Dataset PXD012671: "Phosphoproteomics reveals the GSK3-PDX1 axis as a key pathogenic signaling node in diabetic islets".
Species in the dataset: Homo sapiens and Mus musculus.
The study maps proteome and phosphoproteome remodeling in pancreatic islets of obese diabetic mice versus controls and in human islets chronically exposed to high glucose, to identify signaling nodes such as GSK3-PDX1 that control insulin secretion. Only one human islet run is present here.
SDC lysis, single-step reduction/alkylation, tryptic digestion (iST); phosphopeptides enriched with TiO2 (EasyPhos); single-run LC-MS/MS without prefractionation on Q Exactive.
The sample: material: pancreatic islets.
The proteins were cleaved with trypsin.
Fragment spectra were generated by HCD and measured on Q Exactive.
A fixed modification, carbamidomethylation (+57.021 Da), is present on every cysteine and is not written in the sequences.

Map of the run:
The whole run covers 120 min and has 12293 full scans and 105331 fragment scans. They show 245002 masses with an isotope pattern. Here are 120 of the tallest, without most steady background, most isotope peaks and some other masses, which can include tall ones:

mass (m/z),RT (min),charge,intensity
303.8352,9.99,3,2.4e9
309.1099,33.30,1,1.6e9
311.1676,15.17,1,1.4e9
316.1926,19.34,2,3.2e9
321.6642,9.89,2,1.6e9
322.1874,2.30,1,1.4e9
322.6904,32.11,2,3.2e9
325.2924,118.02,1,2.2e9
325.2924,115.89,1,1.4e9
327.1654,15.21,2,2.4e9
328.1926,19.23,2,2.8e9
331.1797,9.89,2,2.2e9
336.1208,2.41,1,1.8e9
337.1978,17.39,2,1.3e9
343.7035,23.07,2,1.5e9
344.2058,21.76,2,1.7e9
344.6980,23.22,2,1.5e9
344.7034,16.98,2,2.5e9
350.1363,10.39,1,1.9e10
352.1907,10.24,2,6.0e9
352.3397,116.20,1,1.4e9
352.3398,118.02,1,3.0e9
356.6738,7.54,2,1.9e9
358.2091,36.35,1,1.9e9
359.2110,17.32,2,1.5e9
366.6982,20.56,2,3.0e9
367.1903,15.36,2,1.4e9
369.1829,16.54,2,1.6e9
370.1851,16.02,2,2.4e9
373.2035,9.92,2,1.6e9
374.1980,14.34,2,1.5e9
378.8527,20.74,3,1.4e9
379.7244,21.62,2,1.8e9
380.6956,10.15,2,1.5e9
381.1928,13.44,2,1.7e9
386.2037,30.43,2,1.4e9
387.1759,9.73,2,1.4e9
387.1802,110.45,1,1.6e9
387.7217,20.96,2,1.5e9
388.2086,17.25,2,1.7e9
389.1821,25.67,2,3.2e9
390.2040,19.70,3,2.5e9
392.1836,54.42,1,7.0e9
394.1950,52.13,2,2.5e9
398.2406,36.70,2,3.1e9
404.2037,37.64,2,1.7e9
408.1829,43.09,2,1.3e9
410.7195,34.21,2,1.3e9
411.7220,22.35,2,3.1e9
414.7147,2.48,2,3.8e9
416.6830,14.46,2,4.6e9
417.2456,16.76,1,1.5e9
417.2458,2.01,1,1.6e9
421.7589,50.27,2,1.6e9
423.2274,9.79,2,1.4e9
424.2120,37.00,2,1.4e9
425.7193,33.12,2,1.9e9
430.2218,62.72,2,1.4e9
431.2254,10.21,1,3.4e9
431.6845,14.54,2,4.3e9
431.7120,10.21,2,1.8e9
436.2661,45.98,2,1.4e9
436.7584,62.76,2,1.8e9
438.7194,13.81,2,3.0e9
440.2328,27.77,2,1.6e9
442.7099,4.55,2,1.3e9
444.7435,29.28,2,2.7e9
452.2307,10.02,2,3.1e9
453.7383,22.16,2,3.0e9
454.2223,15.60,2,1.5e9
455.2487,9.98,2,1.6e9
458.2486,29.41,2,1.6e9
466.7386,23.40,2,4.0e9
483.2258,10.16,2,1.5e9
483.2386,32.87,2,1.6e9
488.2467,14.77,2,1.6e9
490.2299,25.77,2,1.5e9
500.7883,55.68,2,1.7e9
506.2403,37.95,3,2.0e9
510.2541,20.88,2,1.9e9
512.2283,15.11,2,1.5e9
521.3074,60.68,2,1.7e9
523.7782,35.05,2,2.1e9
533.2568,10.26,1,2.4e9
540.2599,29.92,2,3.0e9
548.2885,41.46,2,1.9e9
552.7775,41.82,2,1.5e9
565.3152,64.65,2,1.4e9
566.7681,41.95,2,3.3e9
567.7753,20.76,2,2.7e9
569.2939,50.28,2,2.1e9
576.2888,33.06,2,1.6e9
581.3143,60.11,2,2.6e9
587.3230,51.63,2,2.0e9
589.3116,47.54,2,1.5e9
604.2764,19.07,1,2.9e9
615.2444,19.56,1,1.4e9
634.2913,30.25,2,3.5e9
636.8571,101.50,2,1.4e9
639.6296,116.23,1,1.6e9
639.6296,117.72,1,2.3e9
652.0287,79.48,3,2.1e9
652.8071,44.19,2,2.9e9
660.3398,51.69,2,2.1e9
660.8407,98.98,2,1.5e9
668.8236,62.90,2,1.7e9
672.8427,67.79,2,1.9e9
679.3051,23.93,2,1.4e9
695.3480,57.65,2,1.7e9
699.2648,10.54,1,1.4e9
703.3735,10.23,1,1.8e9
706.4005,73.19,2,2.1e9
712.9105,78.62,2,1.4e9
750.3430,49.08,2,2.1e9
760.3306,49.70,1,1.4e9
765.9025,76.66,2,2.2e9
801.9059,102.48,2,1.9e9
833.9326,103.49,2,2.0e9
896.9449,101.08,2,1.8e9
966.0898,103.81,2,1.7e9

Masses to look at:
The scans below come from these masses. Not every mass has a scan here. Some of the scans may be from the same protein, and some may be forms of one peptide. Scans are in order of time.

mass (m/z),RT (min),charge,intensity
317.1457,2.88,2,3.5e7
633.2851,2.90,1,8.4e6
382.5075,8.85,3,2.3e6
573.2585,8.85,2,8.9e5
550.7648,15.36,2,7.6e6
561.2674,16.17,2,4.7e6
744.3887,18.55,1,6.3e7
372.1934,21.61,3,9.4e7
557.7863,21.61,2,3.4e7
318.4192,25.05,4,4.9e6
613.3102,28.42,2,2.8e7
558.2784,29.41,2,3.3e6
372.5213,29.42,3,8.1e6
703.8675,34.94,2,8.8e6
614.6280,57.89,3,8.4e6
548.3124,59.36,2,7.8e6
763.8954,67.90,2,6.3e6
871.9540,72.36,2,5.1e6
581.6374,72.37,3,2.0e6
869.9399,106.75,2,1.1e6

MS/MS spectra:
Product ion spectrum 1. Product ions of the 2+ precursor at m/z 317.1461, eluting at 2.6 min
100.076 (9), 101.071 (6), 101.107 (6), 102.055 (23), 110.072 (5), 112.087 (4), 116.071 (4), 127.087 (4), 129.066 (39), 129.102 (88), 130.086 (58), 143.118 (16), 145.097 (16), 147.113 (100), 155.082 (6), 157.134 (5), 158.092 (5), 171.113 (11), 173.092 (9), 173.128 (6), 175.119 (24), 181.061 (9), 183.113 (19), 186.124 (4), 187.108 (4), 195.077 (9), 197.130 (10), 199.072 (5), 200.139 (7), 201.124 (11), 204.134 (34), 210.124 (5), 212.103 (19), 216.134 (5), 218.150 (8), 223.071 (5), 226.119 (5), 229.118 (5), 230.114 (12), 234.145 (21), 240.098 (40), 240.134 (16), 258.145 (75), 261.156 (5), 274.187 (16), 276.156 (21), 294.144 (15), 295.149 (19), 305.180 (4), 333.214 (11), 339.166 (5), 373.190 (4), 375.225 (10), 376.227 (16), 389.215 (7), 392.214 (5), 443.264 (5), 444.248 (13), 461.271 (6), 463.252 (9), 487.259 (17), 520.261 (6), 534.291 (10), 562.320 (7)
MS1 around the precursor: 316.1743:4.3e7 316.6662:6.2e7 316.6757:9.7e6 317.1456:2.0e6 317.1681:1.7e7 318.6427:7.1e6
Fragment matches:
101.107	imm. K
102.055	a1
129.102	y1-H2O
130.086	y1-NH3
147.113	y1
186.124	y2-H2O
187.108	y2-NH3
204.134	y2
261.156	y3
389.215	y5
Likeliest peptide: (+42.01)-SDAGGGK
Confidence: 0.98
Protein: Thyrotroph embryonic factor (TEF, Q10587)

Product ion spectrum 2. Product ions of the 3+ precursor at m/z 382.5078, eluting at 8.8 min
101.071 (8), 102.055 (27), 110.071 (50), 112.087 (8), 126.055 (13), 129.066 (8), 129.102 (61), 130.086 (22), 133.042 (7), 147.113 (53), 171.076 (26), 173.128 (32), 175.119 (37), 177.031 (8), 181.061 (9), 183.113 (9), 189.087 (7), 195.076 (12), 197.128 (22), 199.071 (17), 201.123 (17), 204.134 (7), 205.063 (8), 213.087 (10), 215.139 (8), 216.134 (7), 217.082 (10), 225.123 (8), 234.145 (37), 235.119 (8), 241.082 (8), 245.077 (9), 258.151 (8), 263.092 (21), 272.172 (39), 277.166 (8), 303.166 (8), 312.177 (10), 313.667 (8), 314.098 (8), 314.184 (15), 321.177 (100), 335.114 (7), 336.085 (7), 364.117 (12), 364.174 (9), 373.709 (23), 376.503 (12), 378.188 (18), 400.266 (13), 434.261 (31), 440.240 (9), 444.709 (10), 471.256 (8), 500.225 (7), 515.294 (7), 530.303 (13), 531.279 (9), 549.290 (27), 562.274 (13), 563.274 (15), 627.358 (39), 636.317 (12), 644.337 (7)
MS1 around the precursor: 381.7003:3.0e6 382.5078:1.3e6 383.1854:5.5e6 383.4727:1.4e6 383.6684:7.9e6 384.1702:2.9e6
Fragment matches:
101.071	a1
102.055	imm. E
112.087	imm. R-NH3
175.119	y1
241.082	b2-NH3
258.151	y4^2
272.172	y2
313.667	y5-H2O^2
376.503	prec-H2O^3
378.188	y6-H2O^2
400.266	y3
444.709	y7^2
500.225	y8-H2O^2
515.294	y4
644.337	y5
Likeliest peptide: QEDEEDKPR
Confidence: 0.99
Protein: Solute carrier family 38 member 10 (SLC38A10, Q9HBR0)

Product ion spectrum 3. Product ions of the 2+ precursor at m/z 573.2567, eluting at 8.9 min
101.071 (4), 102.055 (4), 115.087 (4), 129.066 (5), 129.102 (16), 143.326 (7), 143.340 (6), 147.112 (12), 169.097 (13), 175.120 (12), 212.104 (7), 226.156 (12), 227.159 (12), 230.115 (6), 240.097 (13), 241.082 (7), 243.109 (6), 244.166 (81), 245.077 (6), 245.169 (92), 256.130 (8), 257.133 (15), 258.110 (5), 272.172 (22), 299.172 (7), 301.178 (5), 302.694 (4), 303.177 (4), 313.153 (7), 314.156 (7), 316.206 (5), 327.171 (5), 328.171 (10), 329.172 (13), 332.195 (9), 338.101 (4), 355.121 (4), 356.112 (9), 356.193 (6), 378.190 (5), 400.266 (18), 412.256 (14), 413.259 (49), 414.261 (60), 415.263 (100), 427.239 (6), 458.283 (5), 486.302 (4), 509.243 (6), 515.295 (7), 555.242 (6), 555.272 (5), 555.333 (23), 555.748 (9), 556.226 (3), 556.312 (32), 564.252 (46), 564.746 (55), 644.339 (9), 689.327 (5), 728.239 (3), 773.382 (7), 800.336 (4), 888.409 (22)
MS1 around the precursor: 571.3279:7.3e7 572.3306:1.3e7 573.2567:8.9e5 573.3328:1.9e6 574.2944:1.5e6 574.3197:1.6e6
The same neutral mass as scan 2, at another charge and at about the same time. The peaks in common include scan 2's y1, y2, y3, y4 and y5.
Fragment matches:
101.071	a1
102.055	imm. E
175.120	y1
230.115	a2
240.097	b2-H2O
241.082	b2-NH3
258.110	b2
272.172	y2
314.156	y5-NH3^2
356.112	b3-NH3
378.190	y6-H2O^2
400.266	y3
515.295	y4
564.252	prec-H2O^2
564.746	prec-NH3^2
644.339	y5
728.239	b6-H2O
773.382	y6
888.409	y7
Likeliest peptide: QEDEEDKPR
Confidence: 0.99
Protein: Solute carrier family 38 member 10 (SLC38A10, Q9HBR0)

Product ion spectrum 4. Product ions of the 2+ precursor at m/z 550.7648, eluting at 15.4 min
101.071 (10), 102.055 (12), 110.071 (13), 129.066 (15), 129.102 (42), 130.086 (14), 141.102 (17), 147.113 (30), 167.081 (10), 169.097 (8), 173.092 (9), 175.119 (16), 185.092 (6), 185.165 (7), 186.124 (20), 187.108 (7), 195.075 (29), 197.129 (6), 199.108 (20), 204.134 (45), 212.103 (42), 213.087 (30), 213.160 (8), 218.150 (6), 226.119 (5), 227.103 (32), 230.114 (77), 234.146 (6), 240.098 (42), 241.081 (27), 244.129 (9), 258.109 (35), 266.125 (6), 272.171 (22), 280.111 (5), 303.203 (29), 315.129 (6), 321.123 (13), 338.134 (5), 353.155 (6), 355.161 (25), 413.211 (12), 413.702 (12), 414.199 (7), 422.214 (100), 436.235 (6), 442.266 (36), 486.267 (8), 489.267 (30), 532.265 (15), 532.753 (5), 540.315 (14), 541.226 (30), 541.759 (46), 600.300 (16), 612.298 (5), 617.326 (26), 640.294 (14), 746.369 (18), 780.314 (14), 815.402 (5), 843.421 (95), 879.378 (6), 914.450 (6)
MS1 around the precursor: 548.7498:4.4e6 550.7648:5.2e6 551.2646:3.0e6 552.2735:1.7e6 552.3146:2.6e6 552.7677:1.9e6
Fragment matches:
101.071	a1
102.055	imm. E
129.102	y1-H2O
130.086	y1-NH3
147.113	y1
186.124	y2-H2O
187.108	y2-NH3
199.108	internal EP-CO
204.134	y2
227.103	internal EP
230.114	a2
240.098	b2-H2O
241.081	b2-NH3
258.109	b2
303.203	y3
315.129	internal EQG
338.134	b3-NH3
355.161	b3
413.211	y8-H2O^2
413.702	y8-NH3^2
414.199	internal QGEV
422.214	y8^2
489.267	y5
541.226	internal PEQGE
541.759	prec-H2O^2
600.300	y6-NH3
617.326	y6
640.294	internal PEQGEV
746.369	y7
780.314	b7-H2O
843.421	y8
879.378	b8-H2O
Likeliest peptide: QEPEQGEVGK
Confidence: 0.99
Protein: Solute carrier family 38 member 10 (SLC38A10, Q9HBR0)

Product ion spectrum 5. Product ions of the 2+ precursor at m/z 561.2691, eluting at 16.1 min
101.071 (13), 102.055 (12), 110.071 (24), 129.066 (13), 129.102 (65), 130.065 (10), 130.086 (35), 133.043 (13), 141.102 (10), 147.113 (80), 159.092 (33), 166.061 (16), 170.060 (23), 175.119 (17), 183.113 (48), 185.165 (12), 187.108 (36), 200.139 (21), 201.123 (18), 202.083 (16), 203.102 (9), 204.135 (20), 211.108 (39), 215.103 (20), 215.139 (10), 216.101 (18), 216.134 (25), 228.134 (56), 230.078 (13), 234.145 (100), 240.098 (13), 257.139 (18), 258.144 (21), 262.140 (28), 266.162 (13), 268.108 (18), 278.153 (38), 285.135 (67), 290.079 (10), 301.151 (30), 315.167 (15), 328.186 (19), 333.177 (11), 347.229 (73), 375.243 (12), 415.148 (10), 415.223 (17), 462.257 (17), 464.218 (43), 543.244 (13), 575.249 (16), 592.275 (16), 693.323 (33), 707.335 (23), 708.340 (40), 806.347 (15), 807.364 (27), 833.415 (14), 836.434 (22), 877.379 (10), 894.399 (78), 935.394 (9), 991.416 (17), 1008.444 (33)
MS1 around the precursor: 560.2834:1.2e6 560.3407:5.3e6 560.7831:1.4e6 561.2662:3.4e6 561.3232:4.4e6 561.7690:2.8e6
Fragment matches:
101.071	imm. Q
102.055	imm. E
129.102	y1-H2O
130.086	y1-NH3
147.113	y1
200.139	a2
211.108	b2-NH3
228.134	b2
278.153	y2
315.167	b3
464.218	y4
575.249	y5-NH3
592.275	y5
693.323	y6
807.364	y7
877.379	y8-NH3
894.399	y8
991.416	y9-NH3
1008.444	y9
Likeliest peptide: LNSNTQGEMK
Confidence: 0.99
Protein: Urokinase-type plasminogen activator (PLAU, P00749)

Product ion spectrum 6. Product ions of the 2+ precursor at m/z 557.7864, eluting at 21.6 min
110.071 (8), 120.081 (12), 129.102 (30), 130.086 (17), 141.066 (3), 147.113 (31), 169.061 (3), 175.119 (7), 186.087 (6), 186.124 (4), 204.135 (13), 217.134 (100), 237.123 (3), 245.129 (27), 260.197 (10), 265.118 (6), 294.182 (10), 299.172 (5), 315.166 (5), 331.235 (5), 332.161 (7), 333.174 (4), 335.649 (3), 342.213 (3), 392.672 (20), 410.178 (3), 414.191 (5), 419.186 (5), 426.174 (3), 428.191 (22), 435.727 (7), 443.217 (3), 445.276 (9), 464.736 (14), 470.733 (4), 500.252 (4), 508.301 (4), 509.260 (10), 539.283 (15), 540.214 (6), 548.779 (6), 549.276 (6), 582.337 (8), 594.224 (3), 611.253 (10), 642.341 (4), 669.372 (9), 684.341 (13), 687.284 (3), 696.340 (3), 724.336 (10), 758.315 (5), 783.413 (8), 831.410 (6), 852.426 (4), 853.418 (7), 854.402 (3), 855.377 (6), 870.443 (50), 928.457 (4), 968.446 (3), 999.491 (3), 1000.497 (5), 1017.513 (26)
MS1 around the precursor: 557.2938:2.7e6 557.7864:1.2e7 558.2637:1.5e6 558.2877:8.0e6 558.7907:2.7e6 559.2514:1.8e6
Fragment matches:
110.071	imm. H
120.081	imm. F
129.102	y1-H2O
130.086	y1-NH3
147.113	y1
186.087	internal NA
217.134	a2
245.129	b2
260.197	y2
299.172	internal NAL
331.235	y3
332.161	b3
335.649	b6^2
392.672	b7^2
410.178	internal SHNA
419.186	b8-H2O^2
426.174	internal SNSH
428.191	b8^2
435.727	y8^2
445.276	y4
500.252	y9-H2O^2
509.260	y9^2
548.779	prec-H2O^2
549.276	prec-NH3^2
582.337	y5
669.372	y6
783.413	y7
852.426	y8-H2O
853.418	y8-NH3
855.377	b8
870.443	y8
1017.513	y9
Likeliest peptide: PFSNSHNALK
Confidence: 0.99
Protein: Creatine kinase B-type (CKB, P12277)

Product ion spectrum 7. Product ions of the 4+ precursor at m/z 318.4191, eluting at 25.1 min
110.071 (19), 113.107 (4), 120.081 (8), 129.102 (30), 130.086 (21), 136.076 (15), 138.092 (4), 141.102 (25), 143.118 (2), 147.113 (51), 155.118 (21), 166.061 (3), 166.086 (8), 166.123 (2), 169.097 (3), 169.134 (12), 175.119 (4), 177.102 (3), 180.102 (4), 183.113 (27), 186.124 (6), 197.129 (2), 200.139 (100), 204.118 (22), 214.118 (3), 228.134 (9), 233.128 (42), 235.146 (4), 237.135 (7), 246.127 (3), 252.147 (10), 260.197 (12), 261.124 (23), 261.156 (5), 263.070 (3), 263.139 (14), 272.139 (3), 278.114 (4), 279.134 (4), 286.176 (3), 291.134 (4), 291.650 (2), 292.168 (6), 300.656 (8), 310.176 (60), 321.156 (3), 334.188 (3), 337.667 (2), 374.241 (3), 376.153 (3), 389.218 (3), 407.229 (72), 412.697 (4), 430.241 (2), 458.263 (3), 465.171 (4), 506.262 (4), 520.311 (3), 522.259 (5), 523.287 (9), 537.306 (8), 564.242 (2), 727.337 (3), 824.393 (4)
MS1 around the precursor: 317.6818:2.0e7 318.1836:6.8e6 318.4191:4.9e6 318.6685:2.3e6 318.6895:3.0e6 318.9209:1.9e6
Fragment matches:
110.071	imm. H
129.102	y1-H2O
130.086	y1-NH3
147.113	y1
261.156	y2
321.156	y8^3
412.697	y7^2
727.337	y6
824.393	y7
Likeliest peptide: IPVHPN(+0.98)DHVNK
Confidence: 0.55
Not ruled out: IPVHPNDHVN(+0.98)K, probability 0.10
The site of the modification is ambiguous.
Protein: Fumarate hydratase, mitochondrial (FH, P07954), if the peptide is right

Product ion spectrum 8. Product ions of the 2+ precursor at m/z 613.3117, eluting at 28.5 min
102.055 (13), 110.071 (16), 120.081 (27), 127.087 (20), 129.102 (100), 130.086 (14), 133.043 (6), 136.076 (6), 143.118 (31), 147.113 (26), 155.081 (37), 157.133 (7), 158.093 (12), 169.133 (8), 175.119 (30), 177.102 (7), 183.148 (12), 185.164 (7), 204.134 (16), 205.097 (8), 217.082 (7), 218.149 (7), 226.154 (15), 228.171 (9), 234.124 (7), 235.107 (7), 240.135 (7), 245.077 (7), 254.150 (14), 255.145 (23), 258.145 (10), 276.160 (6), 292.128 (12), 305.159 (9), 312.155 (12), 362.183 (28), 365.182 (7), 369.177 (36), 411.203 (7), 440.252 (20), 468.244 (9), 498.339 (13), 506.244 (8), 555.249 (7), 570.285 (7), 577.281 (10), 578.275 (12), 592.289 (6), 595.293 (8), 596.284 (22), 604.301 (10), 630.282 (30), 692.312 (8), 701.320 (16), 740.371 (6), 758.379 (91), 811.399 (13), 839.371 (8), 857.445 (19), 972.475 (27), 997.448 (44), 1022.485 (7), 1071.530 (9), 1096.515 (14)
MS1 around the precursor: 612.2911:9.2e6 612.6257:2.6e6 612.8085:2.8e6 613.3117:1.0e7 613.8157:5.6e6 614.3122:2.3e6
Fragment matches:
102.055	imm. E
127.087	a2
129.102	y1-H2O
130.086	y1-NH3
147.113	y1
155.081	b2
204.134	y2
226.154	a3
254.150	b3
312.155	internal PVD
369.177	b4
440.252	a5
468.244	b5
555.249	internal PGRED
604.301	y5
740.371	y7-H2O
758.379	y7
857.445	y8
972.475	y9
1022.485	b10
1071.530	y10
Likeliest peptide: GPVDVPGREDGK
Confidence: 0.99
Protein: Solute carrier family 38 member 10 (SLC38A10, Q9HBR0)

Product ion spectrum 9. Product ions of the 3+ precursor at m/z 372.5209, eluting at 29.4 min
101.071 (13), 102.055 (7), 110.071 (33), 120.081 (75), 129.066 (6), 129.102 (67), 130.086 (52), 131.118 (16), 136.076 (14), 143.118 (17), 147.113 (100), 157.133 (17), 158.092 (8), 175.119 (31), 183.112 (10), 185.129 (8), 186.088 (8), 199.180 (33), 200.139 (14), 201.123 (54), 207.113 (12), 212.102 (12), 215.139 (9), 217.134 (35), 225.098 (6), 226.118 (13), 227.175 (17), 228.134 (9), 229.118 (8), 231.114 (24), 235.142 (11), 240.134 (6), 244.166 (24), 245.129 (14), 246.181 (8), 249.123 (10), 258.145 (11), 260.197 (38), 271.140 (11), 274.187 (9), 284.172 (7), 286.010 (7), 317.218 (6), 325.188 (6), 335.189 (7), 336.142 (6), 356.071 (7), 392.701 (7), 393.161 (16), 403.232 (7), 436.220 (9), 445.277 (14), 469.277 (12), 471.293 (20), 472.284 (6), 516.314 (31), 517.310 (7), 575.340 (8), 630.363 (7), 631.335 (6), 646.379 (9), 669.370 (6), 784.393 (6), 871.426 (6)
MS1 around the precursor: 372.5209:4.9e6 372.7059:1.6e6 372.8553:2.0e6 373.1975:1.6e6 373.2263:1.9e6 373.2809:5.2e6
Compared with scan 6, the neutral mass is about 0.98 Da heavier. Shared peaks include scan 6's b2, y1, y2, y4 and y6. Moved by the same mass, divided by the ion's charge: scan 6's b6^2 to 336.142, b7^2 to 393.161, y7 to 784.393, y8 to 871.426, y8^2 to 436.220.
Fragment matches:
110.071	imm. H
120.081	imm. F
129.102	y1-H2O
130.086	y1-NH3
147.113	y1
217.134	a2
245.129	b2
260.197	y2
335.189	y6^2
336.142	b6^2
392.701	y7^2
393.161	b7^2
436.220	y8^2
445.277	y4
669.370	y6
784.393	y7
871.426	y8
Likeliest peptide: PFSN(+0.98)SHNALK
Confidence: 0.99
Protein: Creatine kinase B-type (CKB, P12277)

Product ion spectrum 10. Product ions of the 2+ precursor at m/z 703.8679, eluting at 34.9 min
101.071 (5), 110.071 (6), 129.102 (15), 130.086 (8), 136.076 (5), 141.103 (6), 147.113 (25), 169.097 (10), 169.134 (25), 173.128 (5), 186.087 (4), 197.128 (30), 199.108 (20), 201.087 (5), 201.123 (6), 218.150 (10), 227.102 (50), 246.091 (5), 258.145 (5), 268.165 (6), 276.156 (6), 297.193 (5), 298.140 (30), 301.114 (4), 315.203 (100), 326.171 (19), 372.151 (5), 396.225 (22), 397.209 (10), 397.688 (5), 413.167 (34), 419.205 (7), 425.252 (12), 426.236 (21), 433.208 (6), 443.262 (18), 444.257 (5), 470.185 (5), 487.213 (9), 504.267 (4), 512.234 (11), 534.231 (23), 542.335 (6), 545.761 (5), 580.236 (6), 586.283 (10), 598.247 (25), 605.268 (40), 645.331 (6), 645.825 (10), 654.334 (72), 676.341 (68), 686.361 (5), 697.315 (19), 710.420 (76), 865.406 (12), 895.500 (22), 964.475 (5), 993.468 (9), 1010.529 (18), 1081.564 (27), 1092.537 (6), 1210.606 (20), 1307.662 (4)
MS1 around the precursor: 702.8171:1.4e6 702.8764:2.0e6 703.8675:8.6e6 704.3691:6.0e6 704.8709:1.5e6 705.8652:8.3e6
Fragment matches:
101.071	imm. Q
129.102	y1-H2O
130.086	y1-NH3
141.103	internal PA-CO
147.113	y1
169.097	internal PA
169.134	a2
186.087	internal GQ
197.128	b2
199.108	internal PE-CO
201.087	internal EA
201.123	y2-NH3
218.150	y2
227.102	internal PE
268.165	internal PAV
297.193	y3-H2O
298.140	internal PEA
301.114	internal DGQ
315.203	y3
326.171	b3
372.151	internal ADGQ
396.225	internal QPAV
397.209	b4
413.167	internal PEAD
425.252	y4-H2O
426.236	y4-NH3
443.262	y4
470.185	internal PEADG
512.234	b5
542.335	y5
598.247	internal PEADGQ
645.331	y13-H2O^2
645.825	y13-NH3^2
654.334	y13^2
697.315	b7
710.420	y7
865.406	b9
895.500	y9
964.475	b10
1010.529	y10
1081.564	y11
1092.537	b11
1210.606	y12
1307.662	y13
Likeliest peptide: VPEADGQPAVQPAK
Confidence: 0.99
Protein: Solute carrier family 38 member 10 (SLC38A10, Q9HBR0)

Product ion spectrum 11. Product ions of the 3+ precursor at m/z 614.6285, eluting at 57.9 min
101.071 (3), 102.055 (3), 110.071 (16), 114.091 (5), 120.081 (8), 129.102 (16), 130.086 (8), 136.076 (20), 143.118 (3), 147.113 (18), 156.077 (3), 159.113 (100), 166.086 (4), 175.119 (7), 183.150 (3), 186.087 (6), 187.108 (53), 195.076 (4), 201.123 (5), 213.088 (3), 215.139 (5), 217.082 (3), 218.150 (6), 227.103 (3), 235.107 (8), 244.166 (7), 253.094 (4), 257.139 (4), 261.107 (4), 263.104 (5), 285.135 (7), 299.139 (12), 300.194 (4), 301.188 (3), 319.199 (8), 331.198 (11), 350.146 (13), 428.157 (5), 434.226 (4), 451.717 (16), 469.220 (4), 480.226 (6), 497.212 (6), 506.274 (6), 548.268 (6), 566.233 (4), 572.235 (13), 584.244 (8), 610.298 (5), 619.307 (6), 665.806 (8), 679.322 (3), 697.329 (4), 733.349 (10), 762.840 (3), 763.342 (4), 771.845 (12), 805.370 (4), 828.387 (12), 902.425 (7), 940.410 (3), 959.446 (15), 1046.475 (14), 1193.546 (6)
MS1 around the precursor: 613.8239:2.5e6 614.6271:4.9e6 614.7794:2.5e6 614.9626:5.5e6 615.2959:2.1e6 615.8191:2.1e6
Fragment matches:
102.055	imm. E
110.071	imm. H
120.081	imm. F
129.102	y1-H2O
130.086	y1-NH3
147.113	y1
159.113	a2
186.087	internal NA
187.108	b2
201.123	y2-NH3
213.088	internal PD
217.082	internal DT
218.150	y2
227.103	internal PE
235.107	internal FS
253.094	internal DH
257.139	internal HF-CO
285.135	internal HF
300.194	b3
301.188	y3-H2O
319.199	y3
350.146	internal PDH
434.226	y4
469.220	internal HFSP
480.226	y9^2
497.212	internal PDHF
548.268	y5
584.244	internal PDHFS
619.307	y6
665.806	y12^2
733.349	y7
762.840	y14-H2O^2
763.342	y14-H2O^2 iso1
771.845	y14^2
828.387	y15^2
959.446	y9
1046.475	y10
1193.546	y11
Likeliest peptide: SVLPDHFSPENANDTAK
Confidence: 0.99
Protein: VPS35 endosomal protein-sorting factor-like (VPS35L, Q7Z3J2)

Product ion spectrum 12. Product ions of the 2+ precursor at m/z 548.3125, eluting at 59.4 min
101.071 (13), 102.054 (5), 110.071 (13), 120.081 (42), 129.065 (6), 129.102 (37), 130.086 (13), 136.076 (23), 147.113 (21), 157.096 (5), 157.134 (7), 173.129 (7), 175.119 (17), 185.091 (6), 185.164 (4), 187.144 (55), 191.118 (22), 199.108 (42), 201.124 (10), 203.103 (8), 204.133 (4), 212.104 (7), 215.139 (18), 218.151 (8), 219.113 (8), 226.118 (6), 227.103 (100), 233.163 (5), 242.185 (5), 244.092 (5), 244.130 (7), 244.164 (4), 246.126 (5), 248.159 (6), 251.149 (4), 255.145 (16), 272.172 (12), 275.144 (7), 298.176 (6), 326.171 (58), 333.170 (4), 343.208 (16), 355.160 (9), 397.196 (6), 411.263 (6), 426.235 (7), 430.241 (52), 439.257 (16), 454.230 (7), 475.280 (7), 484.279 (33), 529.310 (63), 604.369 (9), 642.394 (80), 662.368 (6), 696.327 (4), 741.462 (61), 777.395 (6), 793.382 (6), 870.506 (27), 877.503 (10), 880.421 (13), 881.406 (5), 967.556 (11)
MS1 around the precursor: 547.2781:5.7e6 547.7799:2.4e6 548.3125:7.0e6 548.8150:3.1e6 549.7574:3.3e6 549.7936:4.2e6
Fragment matches:
101.071	a1
102.054	imm. E
129.102	y1-H2O
130.086	y1-NH3
147.113	y1
226.118	b2
326.171	internal PEV
355.160	b3
426.235	a4
454.230	b4
475.280	y9-H2O^2
484.279	y9^2
642.394	y6
741.462	y7
870.506	y8
967.556	y9
Likeliest peptide: QPEVQAAPKK
Confidence: 0.98
Protein: Coiled-coil domain-containing protein 137 (Ccdc137, Q8R0K4, Mus musculus)

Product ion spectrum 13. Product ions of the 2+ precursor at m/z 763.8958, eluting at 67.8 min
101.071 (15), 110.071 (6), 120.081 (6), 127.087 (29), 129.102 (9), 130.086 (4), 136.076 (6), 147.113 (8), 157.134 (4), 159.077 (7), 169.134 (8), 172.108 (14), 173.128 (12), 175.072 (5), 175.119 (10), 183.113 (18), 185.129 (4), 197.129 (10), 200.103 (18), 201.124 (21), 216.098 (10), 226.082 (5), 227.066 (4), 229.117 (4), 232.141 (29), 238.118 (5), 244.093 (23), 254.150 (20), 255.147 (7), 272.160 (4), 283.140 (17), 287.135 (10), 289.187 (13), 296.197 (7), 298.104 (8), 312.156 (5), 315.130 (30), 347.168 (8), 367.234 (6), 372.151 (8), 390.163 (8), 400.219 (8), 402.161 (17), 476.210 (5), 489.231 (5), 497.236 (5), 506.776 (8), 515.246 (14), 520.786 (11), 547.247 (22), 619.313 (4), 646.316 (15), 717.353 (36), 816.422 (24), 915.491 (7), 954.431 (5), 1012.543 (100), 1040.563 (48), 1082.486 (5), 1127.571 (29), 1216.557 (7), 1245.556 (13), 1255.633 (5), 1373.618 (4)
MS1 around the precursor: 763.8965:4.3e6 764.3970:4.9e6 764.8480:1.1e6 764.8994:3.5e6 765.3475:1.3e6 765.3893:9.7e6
Fragment matches:
101.071	imm. Q
159.077	internal SA
169.134	internal PV-CO
172.108	internal AQ-CO
173.128	a2
175.119	y1
183.113	b2-H2O
197.129	internal PV
200.103	internal AQ
201.124	b2
216.098	internal QD-CO
232.141	y2
244.093	internal QD
254.150	b3-H2O
272.160	b3
287.135	internal SAQ
296.197	internal PVV
312.156	internal DPV
315.130	internal AQD
347.168	y3
367.234	internal PVVA
400.219	b4
402.161	internal SAQD
476.210	y4
497.236	b5-H2O
506.776	y10^2
515.246	b5
547.247	y5
619.313	y12-H2O^2
646.316	y6
717.353	y7
816.422	y8
915.491	y9
1012.543	y10
1127.571	y11
1255.633	y12
Likeliest peptide: LSAQDPVVAVAEDGR
Confidence: 0.99
Protein: Solute carrier family 38 member 10 (SLC38A10, Q9HBR0)

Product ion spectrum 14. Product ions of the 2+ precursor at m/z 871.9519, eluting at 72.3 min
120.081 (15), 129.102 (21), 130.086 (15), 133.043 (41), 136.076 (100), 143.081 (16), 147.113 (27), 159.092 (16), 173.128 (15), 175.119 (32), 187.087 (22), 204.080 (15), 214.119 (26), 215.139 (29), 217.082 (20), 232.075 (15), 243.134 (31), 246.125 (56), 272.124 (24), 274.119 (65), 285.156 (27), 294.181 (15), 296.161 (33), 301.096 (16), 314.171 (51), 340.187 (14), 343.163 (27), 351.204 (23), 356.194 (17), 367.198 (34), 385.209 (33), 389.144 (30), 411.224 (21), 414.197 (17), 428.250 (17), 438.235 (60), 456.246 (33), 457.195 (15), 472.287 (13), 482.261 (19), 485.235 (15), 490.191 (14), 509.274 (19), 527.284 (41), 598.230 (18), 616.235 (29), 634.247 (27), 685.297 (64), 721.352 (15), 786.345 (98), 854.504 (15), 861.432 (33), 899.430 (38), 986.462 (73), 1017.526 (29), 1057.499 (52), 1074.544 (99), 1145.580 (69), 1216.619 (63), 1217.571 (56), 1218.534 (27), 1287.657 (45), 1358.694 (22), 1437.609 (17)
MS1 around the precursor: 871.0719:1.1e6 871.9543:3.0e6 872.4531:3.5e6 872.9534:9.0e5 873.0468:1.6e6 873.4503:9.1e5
Fragment matches:
175.119	y1
214.119	internal AAA
215.139	a2
243.134	b2
285.156	internal AAAA
296.161	b3-H2O
314.171	b3
367.198	b4-H2O
385.209	b4
428.250	a5
438.235	b5-H2O
456.246	b5
527.284	b6
861.432	y7
1017.526	y9
1074.544	y10
1145.580	y11
1216.619	y12
1287.657	y13
1358.694	y14
Likeliest peptide: ELAAAAAAGGVSEEELVR
Confidence: 0.99
Protein: Tumor necrosis factor alpha-induced protein 2 (TNFAIP2, Q03169)

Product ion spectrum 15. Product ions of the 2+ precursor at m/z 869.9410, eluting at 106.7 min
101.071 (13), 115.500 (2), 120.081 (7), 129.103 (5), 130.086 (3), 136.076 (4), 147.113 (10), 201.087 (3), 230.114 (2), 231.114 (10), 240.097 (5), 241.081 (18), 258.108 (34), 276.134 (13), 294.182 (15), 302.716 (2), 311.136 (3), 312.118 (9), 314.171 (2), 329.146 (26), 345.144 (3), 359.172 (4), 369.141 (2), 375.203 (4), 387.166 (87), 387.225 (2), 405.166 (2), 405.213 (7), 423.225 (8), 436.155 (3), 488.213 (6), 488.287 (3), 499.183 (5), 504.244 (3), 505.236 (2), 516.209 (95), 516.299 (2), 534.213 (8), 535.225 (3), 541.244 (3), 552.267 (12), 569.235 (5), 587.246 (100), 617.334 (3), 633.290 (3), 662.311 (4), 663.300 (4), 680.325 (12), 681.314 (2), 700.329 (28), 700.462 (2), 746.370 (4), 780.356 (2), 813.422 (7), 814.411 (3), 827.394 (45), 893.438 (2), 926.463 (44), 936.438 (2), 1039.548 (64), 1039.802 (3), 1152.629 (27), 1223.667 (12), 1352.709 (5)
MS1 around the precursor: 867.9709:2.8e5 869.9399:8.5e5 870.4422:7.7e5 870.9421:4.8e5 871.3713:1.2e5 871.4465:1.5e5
Fragment matches:
101.071	imm. Q
120.081	imm. F
129.103	y1-H2O
130.086	y1-NH3
147.113	y1
201.087	internal EA
230.114	internal QE-CO
231.114	a2
240.097	internal QE-H2O
258.108	internal QE
276.134	internal FQ
294.182	y2
311.136	internal QEA-H2O
314.171	internal EAI
329.146	internal QEA
359.172	a3
375.203	internal VFQ
387.166	b3
405.213	y3-H2O
423.225	y3
488.213	a4
488.287	internal IVFQ
499.183	b4-NH3
504.244	internal VFQE
516.209	b4
552.267	y4
569.235	b5-H2O
587.246	b5
662.311	y5-H2O
663.300	y5-NH3
680.325	y5
700.329	b6
813.422	b7
827.394	y6
926.463	y7
1039.548	y8
1152.629	y9
1223.667	y10
1352.709	y11
Likeliest peptide: (-17.03)-QFQEAIIVFQEEFK
Confidence: 0.99
Protein: Tetraspanin-8 (TSPAN8, P19075)

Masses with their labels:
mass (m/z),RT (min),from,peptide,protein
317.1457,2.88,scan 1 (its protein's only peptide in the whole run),(+42.01)-SDAGGGK,TEF (rests on one peptide)
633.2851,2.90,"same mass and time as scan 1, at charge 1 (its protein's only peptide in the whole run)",(+42.01)-SDAGGGK,TEF (rests on one peptide)
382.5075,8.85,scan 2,QEDEEDKPR,SLC38A10
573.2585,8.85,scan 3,QEDEEDKPR,SLC38A10
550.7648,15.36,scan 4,QEPEQGEVGK,SLC38A10
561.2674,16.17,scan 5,LNSNTQGEMK,PLAU
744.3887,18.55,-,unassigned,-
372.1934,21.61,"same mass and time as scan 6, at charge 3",PFSNSHNALK,CKB
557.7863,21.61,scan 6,PFSNSHNALK,CKB
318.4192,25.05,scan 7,IPVHPN(+0.98)DHVNK (uncertain),"FH, if the peptide is right"
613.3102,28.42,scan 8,GPVDVPGREDGK,SLC38A10
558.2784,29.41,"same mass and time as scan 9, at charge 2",PFSN(+0.98)SHNALK,CKB
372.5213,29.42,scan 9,PFSN(+0.98)SHNALK,CKB
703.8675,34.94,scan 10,VPEADGQPAVQPAK,SLC38A10
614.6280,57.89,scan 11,SVLPDHFSPENANDTAK,VPS35L
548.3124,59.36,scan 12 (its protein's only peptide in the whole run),QPEVQAAPKK,Ccdc137 (rests on one peptide)
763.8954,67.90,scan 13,LSAQDPVVAVAEDGR,SLC38A10
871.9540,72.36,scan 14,ELAAAAAAGGVSEEELVR,TNFAIP2
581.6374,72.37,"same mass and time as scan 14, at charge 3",ELAAAAAAGGVSEEELVR,TNFAIP2
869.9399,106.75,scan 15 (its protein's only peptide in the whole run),(-17.03)-QFQEAIIVFQEEFK,TSPAN8 (rests on one peptide)

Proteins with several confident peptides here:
- Scans 2, 3, 4, 8, 10 and 13: 5 peptides of Solute carrier family 38 member 10 (SLC38A10, Q9HBR0). These scans cover residues 428-442, 461-472, 550-559, 580-593 and 738-746 of its 1119 residues.